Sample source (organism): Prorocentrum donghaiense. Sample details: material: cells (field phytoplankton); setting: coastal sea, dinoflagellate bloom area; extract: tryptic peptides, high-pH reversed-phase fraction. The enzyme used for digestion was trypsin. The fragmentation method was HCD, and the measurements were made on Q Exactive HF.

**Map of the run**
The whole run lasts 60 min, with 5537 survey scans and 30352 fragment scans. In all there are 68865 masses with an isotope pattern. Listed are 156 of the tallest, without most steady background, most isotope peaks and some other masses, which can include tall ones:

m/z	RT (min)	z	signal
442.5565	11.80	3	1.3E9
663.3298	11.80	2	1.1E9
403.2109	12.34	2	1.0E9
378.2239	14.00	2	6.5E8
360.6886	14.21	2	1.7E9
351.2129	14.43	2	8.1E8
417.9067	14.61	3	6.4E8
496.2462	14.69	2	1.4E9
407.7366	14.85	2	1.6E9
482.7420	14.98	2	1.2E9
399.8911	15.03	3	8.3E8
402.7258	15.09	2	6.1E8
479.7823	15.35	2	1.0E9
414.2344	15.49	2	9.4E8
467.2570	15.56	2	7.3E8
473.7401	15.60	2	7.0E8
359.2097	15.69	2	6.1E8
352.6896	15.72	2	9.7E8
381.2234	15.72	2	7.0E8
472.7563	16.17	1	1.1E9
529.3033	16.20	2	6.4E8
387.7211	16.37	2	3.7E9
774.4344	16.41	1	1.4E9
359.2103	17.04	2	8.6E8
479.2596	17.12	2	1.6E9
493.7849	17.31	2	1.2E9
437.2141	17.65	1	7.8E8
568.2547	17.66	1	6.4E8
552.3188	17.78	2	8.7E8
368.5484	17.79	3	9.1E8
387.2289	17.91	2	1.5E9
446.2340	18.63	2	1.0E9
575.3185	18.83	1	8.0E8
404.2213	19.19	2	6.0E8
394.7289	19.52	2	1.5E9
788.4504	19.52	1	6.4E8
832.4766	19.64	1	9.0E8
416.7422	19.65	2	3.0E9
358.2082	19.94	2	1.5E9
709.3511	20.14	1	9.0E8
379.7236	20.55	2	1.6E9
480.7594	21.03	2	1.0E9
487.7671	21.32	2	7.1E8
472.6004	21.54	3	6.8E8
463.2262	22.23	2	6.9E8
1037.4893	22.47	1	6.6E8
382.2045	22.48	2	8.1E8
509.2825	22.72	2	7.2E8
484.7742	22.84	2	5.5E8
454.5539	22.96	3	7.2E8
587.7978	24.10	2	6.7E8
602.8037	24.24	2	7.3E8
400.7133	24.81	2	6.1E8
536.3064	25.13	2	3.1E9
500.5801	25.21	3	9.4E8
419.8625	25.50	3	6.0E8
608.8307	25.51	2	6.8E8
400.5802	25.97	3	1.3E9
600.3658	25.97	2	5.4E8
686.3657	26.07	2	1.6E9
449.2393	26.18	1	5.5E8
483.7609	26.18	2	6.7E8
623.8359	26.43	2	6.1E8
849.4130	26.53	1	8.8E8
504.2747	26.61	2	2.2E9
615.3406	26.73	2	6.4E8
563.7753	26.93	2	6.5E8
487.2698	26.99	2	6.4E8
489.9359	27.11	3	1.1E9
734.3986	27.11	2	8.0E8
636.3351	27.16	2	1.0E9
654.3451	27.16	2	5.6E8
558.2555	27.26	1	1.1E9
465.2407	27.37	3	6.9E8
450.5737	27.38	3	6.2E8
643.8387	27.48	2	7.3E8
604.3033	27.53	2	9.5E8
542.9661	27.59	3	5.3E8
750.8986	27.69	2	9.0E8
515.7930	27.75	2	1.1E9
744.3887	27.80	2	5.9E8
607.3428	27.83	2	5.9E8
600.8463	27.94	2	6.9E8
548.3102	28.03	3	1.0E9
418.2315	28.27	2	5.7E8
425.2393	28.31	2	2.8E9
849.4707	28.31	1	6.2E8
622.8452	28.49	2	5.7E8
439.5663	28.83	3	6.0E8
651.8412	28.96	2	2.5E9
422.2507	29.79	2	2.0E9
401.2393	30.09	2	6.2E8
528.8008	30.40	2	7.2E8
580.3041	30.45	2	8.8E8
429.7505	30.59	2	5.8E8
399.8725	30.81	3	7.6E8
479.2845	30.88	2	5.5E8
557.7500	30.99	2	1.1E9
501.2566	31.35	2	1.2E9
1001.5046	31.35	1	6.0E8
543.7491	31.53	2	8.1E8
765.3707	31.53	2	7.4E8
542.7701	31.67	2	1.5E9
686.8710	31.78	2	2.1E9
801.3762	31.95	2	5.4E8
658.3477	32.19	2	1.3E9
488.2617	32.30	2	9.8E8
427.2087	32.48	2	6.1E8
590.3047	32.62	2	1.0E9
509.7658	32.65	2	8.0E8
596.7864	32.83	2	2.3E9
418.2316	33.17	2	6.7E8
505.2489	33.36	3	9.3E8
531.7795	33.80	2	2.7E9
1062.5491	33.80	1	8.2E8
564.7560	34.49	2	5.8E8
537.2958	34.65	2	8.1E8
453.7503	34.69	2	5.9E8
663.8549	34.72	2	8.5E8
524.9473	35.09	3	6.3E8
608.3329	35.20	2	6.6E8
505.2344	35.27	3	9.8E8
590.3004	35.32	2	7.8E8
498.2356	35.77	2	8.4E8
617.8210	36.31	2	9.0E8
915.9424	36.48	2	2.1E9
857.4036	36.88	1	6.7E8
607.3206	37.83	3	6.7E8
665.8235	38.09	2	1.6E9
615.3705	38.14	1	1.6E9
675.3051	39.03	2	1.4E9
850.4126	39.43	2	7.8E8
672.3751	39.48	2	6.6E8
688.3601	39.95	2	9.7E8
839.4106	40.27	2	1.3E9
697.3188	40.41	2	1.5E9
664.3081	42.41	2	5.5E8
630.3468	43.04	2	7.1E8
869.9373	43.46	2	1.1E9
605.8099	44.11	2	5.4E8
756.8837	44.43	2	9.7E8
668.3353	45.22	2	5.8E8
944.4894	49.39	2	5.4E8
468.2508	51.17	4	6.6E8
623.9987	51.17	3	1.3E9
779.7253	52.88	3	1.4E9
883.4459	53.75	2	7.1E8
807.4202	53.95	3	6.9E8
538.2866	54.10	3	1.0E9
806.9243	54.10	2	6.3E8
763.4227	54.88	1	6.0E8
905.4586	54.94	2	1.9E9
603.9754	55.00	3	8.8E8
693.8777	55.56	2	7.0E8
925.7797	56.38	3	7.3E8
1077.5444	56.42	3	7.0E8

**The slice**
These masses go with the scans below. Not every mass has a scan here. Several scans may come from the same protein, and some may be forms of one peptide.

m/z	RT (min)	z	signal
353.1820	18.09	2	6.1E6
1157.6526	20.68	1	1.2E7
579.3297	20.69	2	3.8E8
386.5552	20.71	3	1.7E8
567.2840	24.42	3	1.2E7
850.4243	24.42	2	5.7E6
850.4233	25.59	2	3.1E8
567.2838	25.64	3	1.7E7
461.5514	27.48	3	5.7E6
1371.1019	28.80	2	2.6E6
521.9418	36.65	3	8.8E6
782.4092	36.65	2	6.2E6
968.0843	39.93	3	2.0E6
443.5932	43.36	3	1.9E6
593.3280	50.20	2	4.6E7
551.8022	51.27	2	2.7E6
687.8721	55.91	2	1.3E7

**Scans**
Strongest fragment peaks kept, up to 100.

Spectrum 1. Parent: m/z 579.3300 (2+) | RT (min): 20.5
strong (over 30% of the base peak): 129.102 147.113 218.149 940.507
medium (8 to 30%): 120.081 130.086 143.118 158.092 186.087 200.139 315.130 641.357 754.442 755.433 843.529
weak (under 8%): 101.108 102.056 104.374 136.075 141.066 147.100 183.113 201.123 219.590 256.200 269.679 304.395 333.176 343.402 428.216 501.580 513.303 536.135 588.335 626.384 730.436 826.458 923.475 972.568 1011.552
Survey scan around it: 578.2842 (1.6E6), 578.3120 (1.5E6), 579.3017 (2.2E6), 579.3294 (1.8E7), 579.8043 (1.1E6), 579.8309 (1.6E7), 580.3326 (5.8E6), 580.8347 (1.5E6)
Identified fragments:
147.113 → y1
218.149 → y2
333.176 → y3
588.335 → y6
730.436 → y7
843.529 → y8
972.568 → y9
186.087 → b2
315.130 → b3
428.216 → b4
641.357 → b6
754.442 → b7
940.507 → b9
1011.552 → b10
129.102 → y1-18
130.086 → y1-17
200.139 → y2-18
201.123 → y2-17
513.303 → y10-18^2
923.475 → b9-17
158.092 → a2
256.200 → int. LK[Methyl]
101.108 → immonium K
102.056 → immonium E
Sequences that fit:
  NAELK[Methyl]AIADAK [very likely]
From: Uncharacterized protein (PCOR1329_LOCUS79703, A0ABN9XTJ8, Prorocentrum cordatum)

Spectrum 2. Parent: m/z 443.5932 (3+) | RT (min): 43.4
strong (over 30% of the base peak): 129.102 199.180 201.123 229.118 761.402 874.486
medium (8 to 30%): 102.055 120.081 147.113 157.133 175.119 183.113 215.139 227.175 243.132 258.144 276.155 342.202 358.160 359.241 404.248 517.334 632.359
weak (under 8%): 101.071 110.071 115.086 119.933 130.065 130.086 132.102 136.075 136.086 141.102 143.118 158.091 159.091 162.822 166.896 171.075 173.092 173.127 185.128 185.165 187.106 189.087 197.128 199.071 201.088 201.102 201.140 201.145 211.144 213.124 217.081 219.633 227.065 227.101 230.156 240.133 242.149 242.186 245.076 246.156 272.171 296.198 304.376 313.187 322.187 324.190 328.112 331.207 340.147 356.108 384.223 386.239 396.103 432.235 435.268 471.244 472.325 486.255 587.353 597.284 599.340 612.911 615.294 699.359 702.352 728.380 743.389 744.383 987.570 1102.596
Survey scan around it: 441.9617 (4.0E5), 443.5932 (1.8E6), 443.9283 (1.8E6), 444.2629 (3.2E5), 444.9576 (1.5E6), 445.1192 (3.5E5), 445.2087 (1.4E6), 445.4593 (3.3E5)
Identified fragments:
147.113 → y1
276.155 → y2
404.248 → y3
517.334 → y4
632.359 → y5
761.402 → y6
874.486 → y7
987.570 → y8
1102.596 → y9
227.175 → b2
342.202 → b3
129.102 → y1-18
130.086 → y1-17
258.144 → y2-18
386.239 → y3-18
743.389 → y6-18
599.340 → y10-18^2
324.190 → b3-18
199.180 → a2
340.147 → int. LED-18
358.160 → int. LED
471.244 → int. DLLE
486.255 → int. EDLK
102.055 → immonium E
Sequences that fit:
  ILDLLEDLKEK [toss-up]
  ILDLLEDIKEK [toss-up]
Mass alone cannot separate the I and L versions.
From: Uncharacterized protein (PCOR1329_LOCUS79703, A0ABN9XTJ8, Prorocentrum cordatum)

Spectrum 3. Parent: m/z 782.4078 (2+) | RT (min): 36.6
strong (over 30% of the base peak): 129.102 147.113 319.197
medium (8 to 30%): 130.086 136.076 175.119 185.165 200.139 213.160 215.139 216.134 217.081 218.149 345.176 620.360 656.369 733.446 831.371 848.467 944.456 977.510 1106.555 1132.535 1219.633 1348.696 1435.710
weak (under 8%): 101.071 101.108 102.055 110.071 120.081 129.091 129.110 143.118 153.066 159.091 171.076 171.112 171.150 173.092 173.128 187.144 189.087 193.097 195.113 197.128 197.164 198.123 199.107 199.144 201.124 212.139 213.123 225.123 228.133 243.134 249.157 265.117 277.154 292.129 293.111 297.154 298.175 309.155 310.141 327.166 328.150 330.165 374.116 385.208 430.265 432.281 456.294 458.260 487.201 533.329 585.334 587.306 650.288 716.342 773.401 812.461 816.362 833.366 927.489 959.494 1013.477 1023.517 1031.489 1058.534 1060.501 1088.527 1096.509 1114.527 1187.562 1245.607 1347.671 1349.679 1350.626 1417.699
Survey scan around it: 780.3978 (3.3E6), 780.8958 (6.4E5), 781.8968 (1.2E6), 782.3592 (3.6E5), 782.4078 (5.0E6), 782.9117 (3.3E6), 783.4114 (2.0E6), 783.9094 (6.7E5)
Identified fragments:
147.113 → y1
218.149 → y2
319.197 → y3
432.281 → y4
533.329 → y5
620.360 → y6
733.446 → y7
848.467 → y8
977.510 → y9
1106.555 → y10
1219.633 → y11
1435.710 → y13
216.134 → b2
345.176 → b3
458.260 → b4
587.306 → b5
716.342 → b6
831.371 → b7
944.456 → b8
1031.489 → b9
1132.535 → b10
1245.607 → b11
1417.699 → b13
129.102 → y1-18
130.086 → y1-17
200.139 → y2-18
201.124 → y2-17
959.494 → y9-18
198.123 → b2-18
199.107 → b2-17
327.166 → b3-18
328.150 → b3-17
1013.477 → b9-18
1114.527 → b10-18
101.108 → a1
430.265 → a4
773.401 → parent-18^2
171.076 → int. ST-18
173.092 → int. TA
187.144 → int. TL-28
189.087 → int. ST
197.128 → int. TL-18
215.139 → int. TL
217.081 → int. SE
225.123 → int. EL-18
243.134 → int. EL
330.165 → int. SEL
374.116 → int. EED
487.201 → int. LEED
102.055 → immonium E
Sequences that fit:
  KSELEEDISTLTAK [near certain]
From: Uncharacterized protein (PCOR1329_LOCUS79703, A0ABN9XTJ8, Prorocentrum cordatum)

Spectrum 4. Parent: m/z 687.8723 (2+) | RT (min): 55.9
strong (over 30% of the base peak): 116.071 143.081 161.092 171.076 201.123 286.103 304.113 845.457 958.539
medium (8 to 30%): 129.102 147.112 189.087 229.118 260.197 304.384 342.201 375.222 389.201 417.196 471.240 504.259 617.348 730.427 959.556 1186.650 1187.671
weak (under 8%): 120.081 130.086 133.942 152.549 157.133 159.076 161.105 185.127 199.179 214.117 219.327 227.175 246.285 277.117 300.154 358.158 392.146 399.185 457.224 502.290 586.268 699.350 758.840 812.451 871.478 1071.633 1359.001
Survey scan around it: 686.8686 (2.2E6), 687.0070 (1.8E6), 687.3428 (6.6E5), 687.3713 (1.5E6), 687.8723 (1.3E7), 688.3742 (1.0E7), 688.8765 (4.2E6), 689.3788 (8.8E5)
Identified fragments:
147.112 → y1
260.197 → y2
375.222 → y3
504.259 → y4
617.348 → y5
730.427 → y6
845.457 → y7
958.539 → y8
1071.633 → y9
1186.650 → y10
189.087 → b2
304.113 → b3
417.196 → b4
871.478 → b8
129.102 → y1-18
130.086 → y1-17
171.076 → b2-18
286.103 → b3-18
399.185 → b4-18
161.092 → a2
389.201 → a4
199.179 → int. IL-28
201.123 → int. DI-28
227.175 → int. IL
229.118 → int. DI
342.201 → int. DIL
358.158 → int. LED
457.224 → int. DILD
471.240 → int. DLLE
Sequences that fit:
  STDILDLLEDLK [toss-up]
  STDILDLLEDIK [toss-up]
Mass alone cannot separate the I and L versions.
From: Uncharacterized protein (PCOR1329_LOCUS79703, A0ABN9XTJ8, Prorocentrum cordatum)

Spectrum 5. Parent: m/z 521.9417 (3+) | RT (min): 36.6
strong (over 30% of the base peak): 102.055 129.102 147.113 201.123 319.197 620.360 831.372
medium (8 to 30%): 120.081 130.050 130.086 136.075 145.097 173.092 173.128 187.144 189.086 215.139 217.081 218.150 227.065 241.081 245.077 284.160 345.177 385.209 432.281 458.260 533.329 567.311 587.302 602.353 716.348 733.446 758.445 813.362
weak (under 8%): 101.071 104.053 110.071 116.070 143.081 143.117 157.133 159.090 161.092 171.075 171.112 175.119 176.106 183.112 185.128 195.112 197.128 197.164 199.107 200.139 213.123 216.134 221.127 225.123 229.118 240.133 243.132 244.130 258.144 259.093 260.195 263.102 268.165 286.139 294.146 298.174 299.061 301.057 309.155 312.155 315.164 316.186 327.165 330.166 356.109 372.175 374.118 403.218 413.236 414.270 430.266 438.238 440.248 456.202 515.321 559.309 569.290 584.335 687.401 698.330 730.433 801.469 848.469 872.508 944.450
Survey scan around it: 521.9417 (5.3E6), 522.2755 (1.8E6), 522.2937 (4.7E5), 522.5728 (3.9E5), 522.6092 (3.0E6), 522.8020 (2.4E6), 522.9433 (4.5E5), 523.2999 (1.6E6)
Same neutral mass as scan 3, at another charge and at about the same time. Shared peaks include scan 3's y1, y2, y3, y4, y5, y6, y7 and y8.
Identified fragments:
147.113 → y1
218.150 → y2
319.197 → y3
432.281 → y4
533.329 → y5
620.360 → y6
733.446 → y7
848.469 → y8
216.134 → b2
345.177 → b3
173.092 → b3^2
458.260 → b4
587.302 → b5
716.348 → b6
831.372 → b7
944.450 → b8
129.102 → y1-18
130.086 → y1-17
200.139 → y2-18
201.123 → y2-17
414.270 → y4-18
515.321 → y5-18
602.353 → y6-18
199.107 → b2-17
327.165 → b3-18
440.248 → b4-18
569.290 → b5-18
698.330 → b6-18
813.362 → b7-18
430.266 → a4
559.309 → a5
161.092 → int. ST-28
171.075 → int. ST-18
187.144 → int. TL-28
189.086 → int. ST
197.128 → int. TL-18
215.139 → int. TL
217.081 → int. SE
225.123 → int. EL-18
227.065 → int. ED-18
229.118 → int. DI
241.081 → int. EE-18
243.132 → int. EL
245.077 → int. ED
259.093 → int. EE
298.174 → int. TLT-18
312.155 → int. SEL-18
316.186 → int. TLT
330.166 → int. SEL
356.109 → int. EED-18
372.175 → int. ELE
374.118 → int. EED
403.218 → int. STLT
102.055 → immonium E
Sequences that fit:
  KSELEEDISTLTAK [near certain]
From: Uncharacterized protein (PCOR1329_LOCUS79703, A0ABN9XTJ8, Prorocentrum cordatum)

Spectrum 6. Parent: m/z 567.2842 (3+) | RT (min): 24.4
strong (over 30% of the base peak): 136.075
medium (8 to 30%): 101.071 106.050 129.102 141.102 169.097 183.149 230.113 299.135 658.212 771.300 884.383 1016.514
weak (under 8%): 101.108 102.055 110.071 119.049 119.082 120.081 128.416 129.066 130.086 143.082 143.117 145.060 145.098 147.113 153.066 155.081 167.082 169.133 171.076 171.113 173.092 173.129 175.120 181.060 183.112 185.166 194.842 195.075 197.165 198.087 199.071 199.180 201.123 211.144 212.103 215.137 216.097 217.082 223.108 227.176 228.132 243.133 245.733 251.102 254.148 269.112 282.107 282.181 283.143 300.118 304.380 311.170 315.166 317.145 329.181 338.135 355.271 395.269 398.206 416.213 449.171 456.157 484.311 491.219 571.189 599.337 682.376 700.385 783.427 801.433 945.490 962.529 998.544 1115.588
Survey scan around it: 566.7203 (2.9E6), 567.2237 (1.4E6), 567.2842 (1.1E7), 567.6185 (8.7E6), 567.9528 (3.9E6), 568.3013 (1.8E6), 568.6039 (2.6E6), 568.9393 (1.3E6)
Identified fragments:
106.050 → y1
269.112 → y2
355.271 → b3
484.311 → b4
599.337 → b5
700.385 → b6
801.433 → b7
945.490 → b9
1016.514 → b10
1115.588 → b11
251.102 → y2-18
338.135 → y3-18
169.133 → b3-18^2
682.376 → b6-18
783.427 → b7-18
101.108 → a1
198.087 → int. SGA-18
216.097 → int. SGA
228.132 → int. GAV
299.135 → int. TQS-18
311.170 → int. VTQ-18
315.166 → int. SGAV
317.145 → int. TQS
329.181 → int. VTQ
416.213 → int. VTQS
101.071 → immonium Q
102.055 → immonium E
136.075 → immonium Y
Sequences that fit:
  KILEDTTSGAVTQSYS [near certain]
From: Uncharacterized protein (PCOR1329_LOCUS79703, A0ABN9XTJ8, Prorocentrum cordatum)

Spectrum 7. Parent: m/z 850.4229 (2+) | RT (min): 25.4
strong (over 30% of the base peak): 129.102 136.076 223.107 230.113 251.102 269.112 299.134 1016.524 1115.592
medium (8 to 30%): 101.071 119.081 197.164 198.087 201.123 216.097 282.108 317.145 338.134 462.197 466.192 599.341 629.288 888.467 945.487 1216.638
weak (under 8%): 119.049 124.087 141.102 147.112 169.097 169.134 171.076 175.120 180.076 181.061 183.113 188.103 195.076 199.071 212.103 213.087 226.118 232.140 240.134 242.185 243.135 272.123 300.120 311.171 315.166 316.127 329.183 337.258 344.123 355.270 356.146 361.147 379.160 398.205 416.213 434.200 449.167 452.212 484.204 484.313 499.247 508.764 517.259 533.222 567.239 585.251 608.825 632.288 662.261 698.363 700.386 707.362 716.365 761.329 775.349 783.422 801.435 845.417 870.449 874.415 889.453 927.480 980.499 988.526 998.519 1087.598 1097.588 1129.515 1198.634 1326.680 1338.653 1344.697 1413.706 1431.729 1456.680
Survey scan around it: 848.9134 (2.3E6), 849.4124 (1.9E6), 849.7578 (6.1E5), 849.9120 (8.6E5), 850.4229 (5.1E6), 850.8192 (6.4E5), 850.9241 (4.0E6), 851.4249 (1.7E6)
Same neutral mass as scan 6, at another charge. The peaks in common include that scan's b4, b5, b6, b7, b9, b10, b11 and y2.
Identified fragments:
269.112 → y2
356.146 → y3
484.204 → y4
585.251 → y5
242.185 → b2
355.270 → b3
484.313 → b4
599.341 → b5
700.386 → b6
801.435 → b7
888.467 → b8
945.487 → b9
1016.524 → b10
508.764 → b10^2
1115.592 → b11
1216.638 → b12
608.825 → b12^2
1344.697 → b13
1431.729 → b14
716.365 → b14^2
251.102 → y2-18
338.134 → y3-18
466.192 → y4-18
567.239 → y5-18
337.258 → b3-18
783.422 → b7-18
870.449 → b8-18
927.480 → b9-18
998.519 → b10-18
1097.588 → b11-18
1198.634 → b12-18
1326.680 → b13-18
707.362 → b14-18^2
988.526 → a10
1087.598 → a11
183.113 → int. VT-18
188.103 → int. QS-28
198.087 → int. QS-18
201.123 → int. VT
212.103 → int. TQ-18
216.097 → int. QS
230.113 → int. TQ
243.135 → int. LE
299.134 → int. TQS-18
311.171 → int. VTQ-18
315.166 → int. SGAV
317.145 → int. TQS
329.183 → int. VTQ
361.147 → int. QSY-18
379.160 → int. QSY
416.213 → int. VTQS
101.071 → immonium Q
136.076 → immonium Y
Sequences that fit:
  KILEDTTSGAVTQSYS [near certain]
From: Uncharacterized protein (PCOR1329_LOCUS79703, A0ABN9XTJ8, Prorocentrum cordatum)

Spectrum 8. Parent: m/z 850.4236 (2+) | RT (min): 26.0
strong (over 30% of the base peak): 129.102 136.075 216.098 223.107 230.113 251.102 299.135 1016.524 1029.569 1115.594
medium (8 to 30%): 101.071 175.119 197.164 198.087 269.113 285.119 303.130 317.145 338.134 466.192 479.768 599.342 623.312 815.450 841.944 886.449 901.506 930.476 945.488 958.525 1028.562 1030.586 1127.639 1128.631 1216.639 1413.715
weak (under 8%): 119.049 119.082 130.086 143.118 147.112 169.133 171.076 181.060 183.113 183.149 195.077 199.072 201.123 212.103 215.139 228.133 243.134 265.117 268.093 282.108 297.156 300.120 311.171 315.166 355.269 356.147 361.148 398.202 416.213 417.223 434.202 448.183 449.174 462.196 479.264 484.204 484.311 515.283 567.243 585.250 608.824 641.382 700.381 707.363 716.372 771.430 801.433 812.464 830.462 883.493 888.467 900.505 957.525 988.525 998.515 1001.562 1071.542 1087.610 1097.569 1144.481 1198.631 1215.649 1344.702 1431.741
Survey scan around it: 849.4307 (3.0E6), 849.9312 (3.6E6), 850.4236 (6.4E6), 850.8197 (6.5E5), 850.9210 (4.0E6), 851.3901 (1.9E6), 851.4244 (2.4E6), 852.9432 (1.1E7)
The same precursor as scan 7. Shared peaks include scan 7's b12^2, b13, b14, b14^2, y2, y3, y4 and y5.
Identified fragments:
269.113 → y2
356.147 → y3
484.204 → y4
585.250 → y5
355.269 → b3
484.311 → b4
599.342 → b5
700.381 → b6
801.433 → b7
888.467 → b8
945.488 → b9
1016.524 → b10
1115.594 → b11
1216.639 → b12
608.824 → b12^2
1344.702 → b13
1431.741 → b14
716.372 → b14^2
251.102 → y2-18
338.134 → y3-18
466.192 → y4-18
567.243 → y5-18
998.515 → b10-18
1198.631 → b12-18
1413.715 → b14-18
707.363 → b14-18^2
988.525 → a10
198.087 → int. SGA-18
216.098 → int. SGA
228.133 → int. GAV
299.135 → int. TQS-18
315.166 → int. SGAV
317.145 → int. TQS
416.213 → int. VTQS
101.071 → immonium Q
136.075 → immonium Y
Sequences that fit:
  KILEDTTSGAVTQSYS [near certain]
From: Uncharacterized protein (PCOR1329_LOCUS79703, A0ABN9XTJ8, Prorocentrum cordatum)

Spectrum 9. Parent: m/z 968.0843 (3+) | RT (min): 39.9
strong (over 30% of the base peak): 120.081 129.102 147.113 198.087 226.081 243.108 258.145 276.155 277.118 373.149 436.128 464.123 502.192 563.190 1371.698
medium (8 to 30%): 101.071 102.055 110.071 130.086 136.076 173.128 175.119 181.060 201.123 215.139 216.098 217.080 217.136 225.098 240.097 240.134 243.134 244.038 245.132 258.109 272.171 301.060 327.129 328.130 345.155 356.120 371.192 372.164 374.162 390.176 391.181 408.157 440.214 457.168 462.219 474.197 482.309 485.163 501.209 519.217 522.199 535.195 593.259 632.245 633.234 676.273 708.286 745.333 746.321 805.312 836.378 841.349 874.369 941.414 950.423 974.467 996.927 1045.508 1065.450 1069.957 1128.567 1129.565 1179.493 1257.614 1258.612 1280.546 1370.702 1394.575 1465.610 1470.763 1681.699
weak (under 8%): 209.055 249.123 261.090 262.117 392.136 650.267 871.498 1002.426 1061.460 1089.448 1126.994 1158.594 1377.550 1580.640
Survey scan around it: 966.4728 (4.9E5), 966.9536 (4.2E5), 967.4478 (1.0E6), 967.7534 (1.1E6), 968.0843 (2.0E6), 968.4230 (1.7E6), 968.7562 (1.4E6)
Identified fragments:
147.113 → y1
276.155 → y2
391.181 → y3
462.219 → y4
593.259 → y5
708.286 → y6
836.378 → y7
950.423 → y8
1065.450 → y9
1179.493 → y10
1280.546 → y11
1394.575 → y12
1465.610 → y13
1580.640 → y14
1681.699 → y15
841.349 → y15^2
941.414 → y17^2
1069.957 → y19^2
243.108 → b2
390.176 → b3
519.217 → b4
129.102 → y1-18
130.086 → y1-17
258.145 → y2-18
1377.550 → y12-17
996.927 → y18-17^2
225.098 → b2-18
226.081 → b2-17
372.164 → b3-18
373.149 → b3-17
501.209 → b4-18
502.192 → b4-17
632.245 → b5-18
633.234 → b5-17
745.333 → b6-18
746.321 → b6-17
874.369 → b7-18
1002.426 → b8-18
101.071 → a1
173.128 → int. SL-28
198.087 → int. QS-18
201.123 → int. SL
215.139 → int. LT
216.098 → int. QS
217.080 → int. TD
217.136 → int. ML-28
240.097 → int. EQ-18
243.134 → int. LE
245.132 → int. ML
249.123 → int. FE-28
258.109 → int. EQ
261.090 → int. EM
262.117 → int. NF
277.118 → int. FE
371.192 → int. LEQ
408.157 → int. FEM
522.199 → int. NFEM
102.055 → immonium E
120.081 → immonium F
Sequences that fit:
  QNFEMLEQSLTDANTNDNKDMADEK as its M+1 isotope [very likely]
  QNFEMLEQ[Deamidated]SLTDANTNDNKDMADEK [long shot]
A deamidated peptide is hard to tell from a heavier isotope of the unmodified one.
From: Uncharacterized protein (PCOR1329_LOCUS79703, A0ABN9XTJ8, Prorocentrum cordatum)

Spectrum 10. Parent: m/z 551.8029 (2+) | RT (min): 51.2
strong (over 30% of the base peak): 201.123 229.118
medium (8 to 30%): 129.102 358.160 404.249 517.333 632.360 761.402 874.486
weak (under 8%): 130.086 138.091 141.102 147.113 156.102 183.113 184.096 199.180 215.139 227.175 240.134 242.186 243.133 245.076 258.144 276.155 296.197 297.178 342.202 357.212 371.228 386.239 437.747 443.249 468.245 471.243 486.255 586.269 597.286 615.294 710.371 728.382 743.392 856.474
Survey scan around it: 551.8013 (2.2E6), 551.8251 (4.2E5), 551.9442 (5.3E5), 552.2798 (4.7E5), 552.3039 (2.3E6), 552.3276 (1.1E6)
Identified fragments:
147.113 → y1
276.155 → y2
404.249 → y3
517.333 → y4
632.360 → y5
761.402 → y6
874.486 → y7
437.747 → y7^2
229.118 → b2
342.202 → b3
471.243 → b4
586.269 → b5
129.102 → y1-18
130.086 → y1-17
258.144 → y2-18
386.239 → y3-18
743.392 → y6-18
856.474 → y7-18
201.123 → a2
443.249 → a4
199.180 → int. LL-28
215.139 → int. LE-28
227.175 → int. LL
242.186 → int. LK
243.133 → int. LE
245.076 → int. ED
357.212 → int. DLK
358.160 → int. LED
371.228 → int. LKE
486.255 → int. EDLK
Sequences that fit:
  DLLEDLKEK [toss-up]
  DLLEDIKEK [toss-up]
Mass alone cannot separate the I and L versions.
From: Uncharacterized protein (PCOR1329_LOCUS79703, A0ABN9XTJ8, Prorocentrum cordatum)

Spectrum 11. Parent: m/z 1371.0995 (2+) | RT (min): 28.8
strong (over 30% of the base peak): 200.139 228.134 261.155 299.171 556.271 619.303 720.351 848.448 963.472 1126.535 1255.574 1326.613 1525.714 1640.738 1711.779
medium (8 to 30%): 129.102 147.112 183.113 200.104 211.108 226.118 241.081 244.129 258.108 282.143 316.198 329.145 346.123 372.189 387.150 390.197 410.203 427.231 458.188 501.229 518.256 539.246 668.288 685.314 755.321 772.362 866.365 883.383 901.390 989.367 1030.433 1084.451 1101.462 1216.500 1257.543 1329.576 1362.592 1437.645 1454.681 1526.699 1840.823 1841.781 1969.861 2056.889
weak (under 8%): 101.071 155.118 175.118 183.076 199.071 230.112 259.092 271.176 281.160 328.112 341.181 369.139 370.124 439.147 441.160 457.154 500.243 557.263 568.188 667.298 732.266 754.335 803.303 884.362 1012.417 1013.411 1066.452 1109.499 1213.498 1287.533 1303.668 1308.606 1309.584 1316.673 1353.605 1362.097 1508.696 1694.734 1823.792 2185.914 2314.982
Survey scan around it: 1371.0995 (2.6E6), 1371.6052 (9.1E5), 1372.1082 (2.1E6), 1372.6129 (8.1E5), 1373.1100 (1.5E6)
Identified fragments:
147.112 → y1
261.155 → y2
390.197 → y3
518.256 → y4
619.303 → y5
1525.714 → y13
1640.738 → y14
1711.779 → y15
1840.823 → y16
1969.861 → y17
2056.889 → y18
2185.914 → y19
2314.982 → y20
1257.543 → y22^2
228.134 → b2
299.171 → b3
427.231 → b4
556.271 → b5
685.314 → b6
901.390 → b8
1030.433 → b9
1101.462 → b10
1216.500 → b11
129.102 → y1-18
244.129 → y2-17
372.189 → y3-18
500.243 → y4-18
501.229 → y4-17
1508.696 → y13-17
1694.734 → y15-17
1823.792 → y16-17
1213.498 → y21-17^2
211.108 → b2-17
281.160 → b3-18
282.143 → b3-17
410.203 → b4-17
539.246 → b5-17
667.298 → b6-18
668.288 → b6-17
754.335 → b7-18
755.321 → b7-17
883.383 → b8-18
884.362 → b8-17
1012.417 → b9-18
1013.411 → b9-17
1084.451 → b10-17
200.139 → a2
271.176 → a3
1362.097 → parent-18^2
1362.592 → parent-17^2
200.104 → int. AQ
230.112 → int. TQ
241.081 → int. EE-18
258.108 → int. QE
259.092 → int. EE
328.112 → int. EES-18
329.145 → int. AQE
346.123 → int. EES
369.139 → int. QEE-18
387.150 → int. QEE
458.188 → int. AQEE
101.071 → immonium Q
Sequences that fit:
  NLAQEESEEADSQAEYD[Methyl]KATQENK [toss-up]
  NLAQEESEEADSQAE[Methyl]YDKATQENK [long shot]
  NLAQEESEEADSQAEYDK[Methyl]ATQENK [long shot]
Too few site-determining ions to place the modification firmly.
From: Uncharacterized protein (PCOR1329_LOCUS79703, A0ABN9XTJ8, Prorocentrum cordatum)

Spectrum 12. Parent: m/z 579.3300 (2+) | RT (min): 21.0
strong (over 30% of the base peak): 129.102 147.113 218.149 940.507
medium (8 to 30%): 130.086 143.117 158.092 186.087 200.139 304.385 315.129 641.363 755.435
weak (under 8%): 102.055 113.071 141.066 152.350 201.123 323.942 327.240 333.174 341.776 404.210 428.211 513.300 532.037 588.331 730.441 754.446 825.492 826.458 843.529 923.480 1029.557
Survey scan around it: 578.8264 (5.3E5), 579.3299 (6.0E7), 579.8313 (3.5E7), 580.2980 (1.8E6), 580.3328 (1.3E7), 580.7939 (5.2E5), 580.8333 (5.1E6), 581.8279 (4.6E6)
Same precursor as scan 1. Recurring here: scan 1's b7, b9, y1, y2, y3, y6, y7 and y8.
Identified fragments:
147.113 → y1
218.149 → y2
333.174 → y3
404.210 → y4
588.331 → y6
730.441 → y7
843.529 → y8
186.087 → b2
315.129 → b3
428.211 → b4
641.363 → b6
754.446 → b7
825.492 → b8
940.507 → b9
129.102 → y1-18
130.086 → y1-17
200.139 → y2-18
201.123 → y2-17
513.300 → y10-18^2
923.480 → b9-17
158.092 → a2
327.240 → int. LK[Methyl]A
102.055 → immonium E
Sequences that fit:
  NAELK[Methyl]AIADAK [very likely]
From: Uncharacterized protein (PCOR1329_LOCUS79703, A0ABN9XTJ8, Prorocentrum cordatum)

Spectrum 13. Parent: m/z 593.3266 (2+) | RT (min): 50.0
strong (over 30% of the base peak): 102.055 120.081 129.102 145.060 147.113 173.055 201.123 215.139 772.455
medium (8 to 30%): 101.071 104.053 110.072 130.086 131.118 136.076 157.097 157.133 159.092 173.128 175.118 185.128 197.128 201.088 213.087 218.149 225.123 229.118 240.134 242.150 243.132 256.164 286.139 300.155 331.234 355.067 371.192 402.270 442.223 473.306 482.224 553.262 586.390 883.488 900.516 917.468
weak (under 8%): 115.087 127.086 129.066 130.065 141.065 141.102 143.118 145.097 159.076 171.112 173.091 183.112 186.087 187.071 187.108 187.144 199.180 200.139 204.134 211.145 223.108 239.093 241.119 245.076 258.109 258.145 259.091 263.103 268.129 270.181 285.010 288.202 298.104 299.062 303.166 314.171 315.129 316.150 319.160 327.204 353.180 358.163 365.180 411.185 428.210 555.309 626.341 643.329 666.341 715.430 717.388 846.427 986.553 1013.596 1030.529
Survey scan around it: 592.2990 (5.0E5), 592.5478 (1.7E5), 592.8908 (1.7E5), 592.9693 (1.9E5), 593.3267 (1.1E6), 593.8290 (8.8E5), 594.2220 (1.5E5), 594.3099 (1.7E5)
Identified fragments:
147.113 → y1
218.149 → y2
331.234 → y3
402.270 → y4
473.306 → y5
586.390 → y6
715.430 → y7
772.455 → y8
900.516 → y9
1013.596 → y10
173.055 → b1
286.139 → b2
129.102 → y1-18
130.086 → y1-17
200.139 → y2-18
201.123 → y2-17
883.488 → y9-17
268.129 → b2-18
145.060 → a1
258.145 → a2
256.164 → int. LAA
300.155 → int. GEL
314.171 → int. ELA
315.129 → int. QGE
327.204 → int. AALA
371.192 → int. GELA
428.210 → int. LQGE
101.071 → immonium Q
102.055 → immonium E
Sequences that fit:
  [Carbamyl]-ELQGELAALAK [very likely]
From: Uncharacterized protein (PCOR1329_LOCUS79703, A0ABN9XTJ8, Prorocentrum cordatum)

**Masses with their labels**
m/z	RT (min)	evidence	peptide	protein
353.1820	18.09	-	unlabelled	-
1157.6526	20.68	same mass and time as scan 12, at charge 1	NAELK[Methyl]AIADAK	Uncharacterized protein (A0ABN9XTJ8)
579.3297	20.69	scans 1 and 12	NAELK[Methyl]AIADAK	Uncharacterized protein (A0ABN9XTJ8)
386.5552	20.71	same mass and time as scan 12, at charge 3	NAELK[Methyl]AIADAK	Uncharacterized protein (A0ABN9XTJ8)
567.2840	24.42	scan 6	KILEDTTSGAVTQSYS	Uncharacterized protein (A0ABN9XTJ8)
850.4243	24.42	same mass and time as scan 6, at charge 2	KILEDTTSGAVTQSYS	Uncharacterized protein (A0ABN9XTJ8)
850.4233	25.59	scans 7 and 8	KILEDTTSGAVTQSYS	Uncharacterized protein (A0ABN9XTJ8)
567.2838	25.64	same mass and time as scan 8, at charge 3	KILEDTTSGAVTQSYS	Uncharacterized protein (A0ABN9XTJ8)
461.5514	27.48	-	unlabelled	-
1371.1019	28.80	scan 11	NLAQEESEEADSQAEYD[Methyl]KATQENK (site uncertain)	Uncharacterized protein (A0ABN9XTJ8)
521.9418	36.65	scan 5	KSELEEDISTLTAK	Uncharacterized protein (A0ABN9XTJ8)
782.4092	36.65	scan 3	KSELEEDISTLTAK	Uncharacterized protein (A0ABN9XTJ8)
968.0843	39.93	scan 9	QNFEMLEQSLTDANTNDNKDMADEK as its M+1 isotope	Uncharacterized protein (A0ABN9XTJ8)
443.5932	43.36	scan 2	ILDLLEDLKEK (I or L uncertain)	Uncharacterized protein (A0ABN9XTJ8)
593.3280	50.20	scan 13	[Carbamyl]-ELQGELAALAK	Uncharacterized protein (A0ABN9XTJ8)
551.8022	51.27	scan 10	DLLEDLKEK (I or L uncertain)	Uncharacterized protein (A0ABN9XTJ8)
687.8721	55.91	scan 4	STDILDLLEDLK (I or L uncertain)	Uncharacterized protein (A0ABN9XTJ8)

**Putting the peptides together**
- Scans 1, 2, 3, 4, 5, 6, 7, 8, 9, 10, 11, 12 and 13: 9 peptides of Uncharacterized protein (PCOR1329_LOCUS79703, A0ABN9XTJ8, Prorocentrum cordatum). These scans cover residues 239-252, 269-293, 346-372, 475-488, 505-515 and 602-625 of its 731 residues.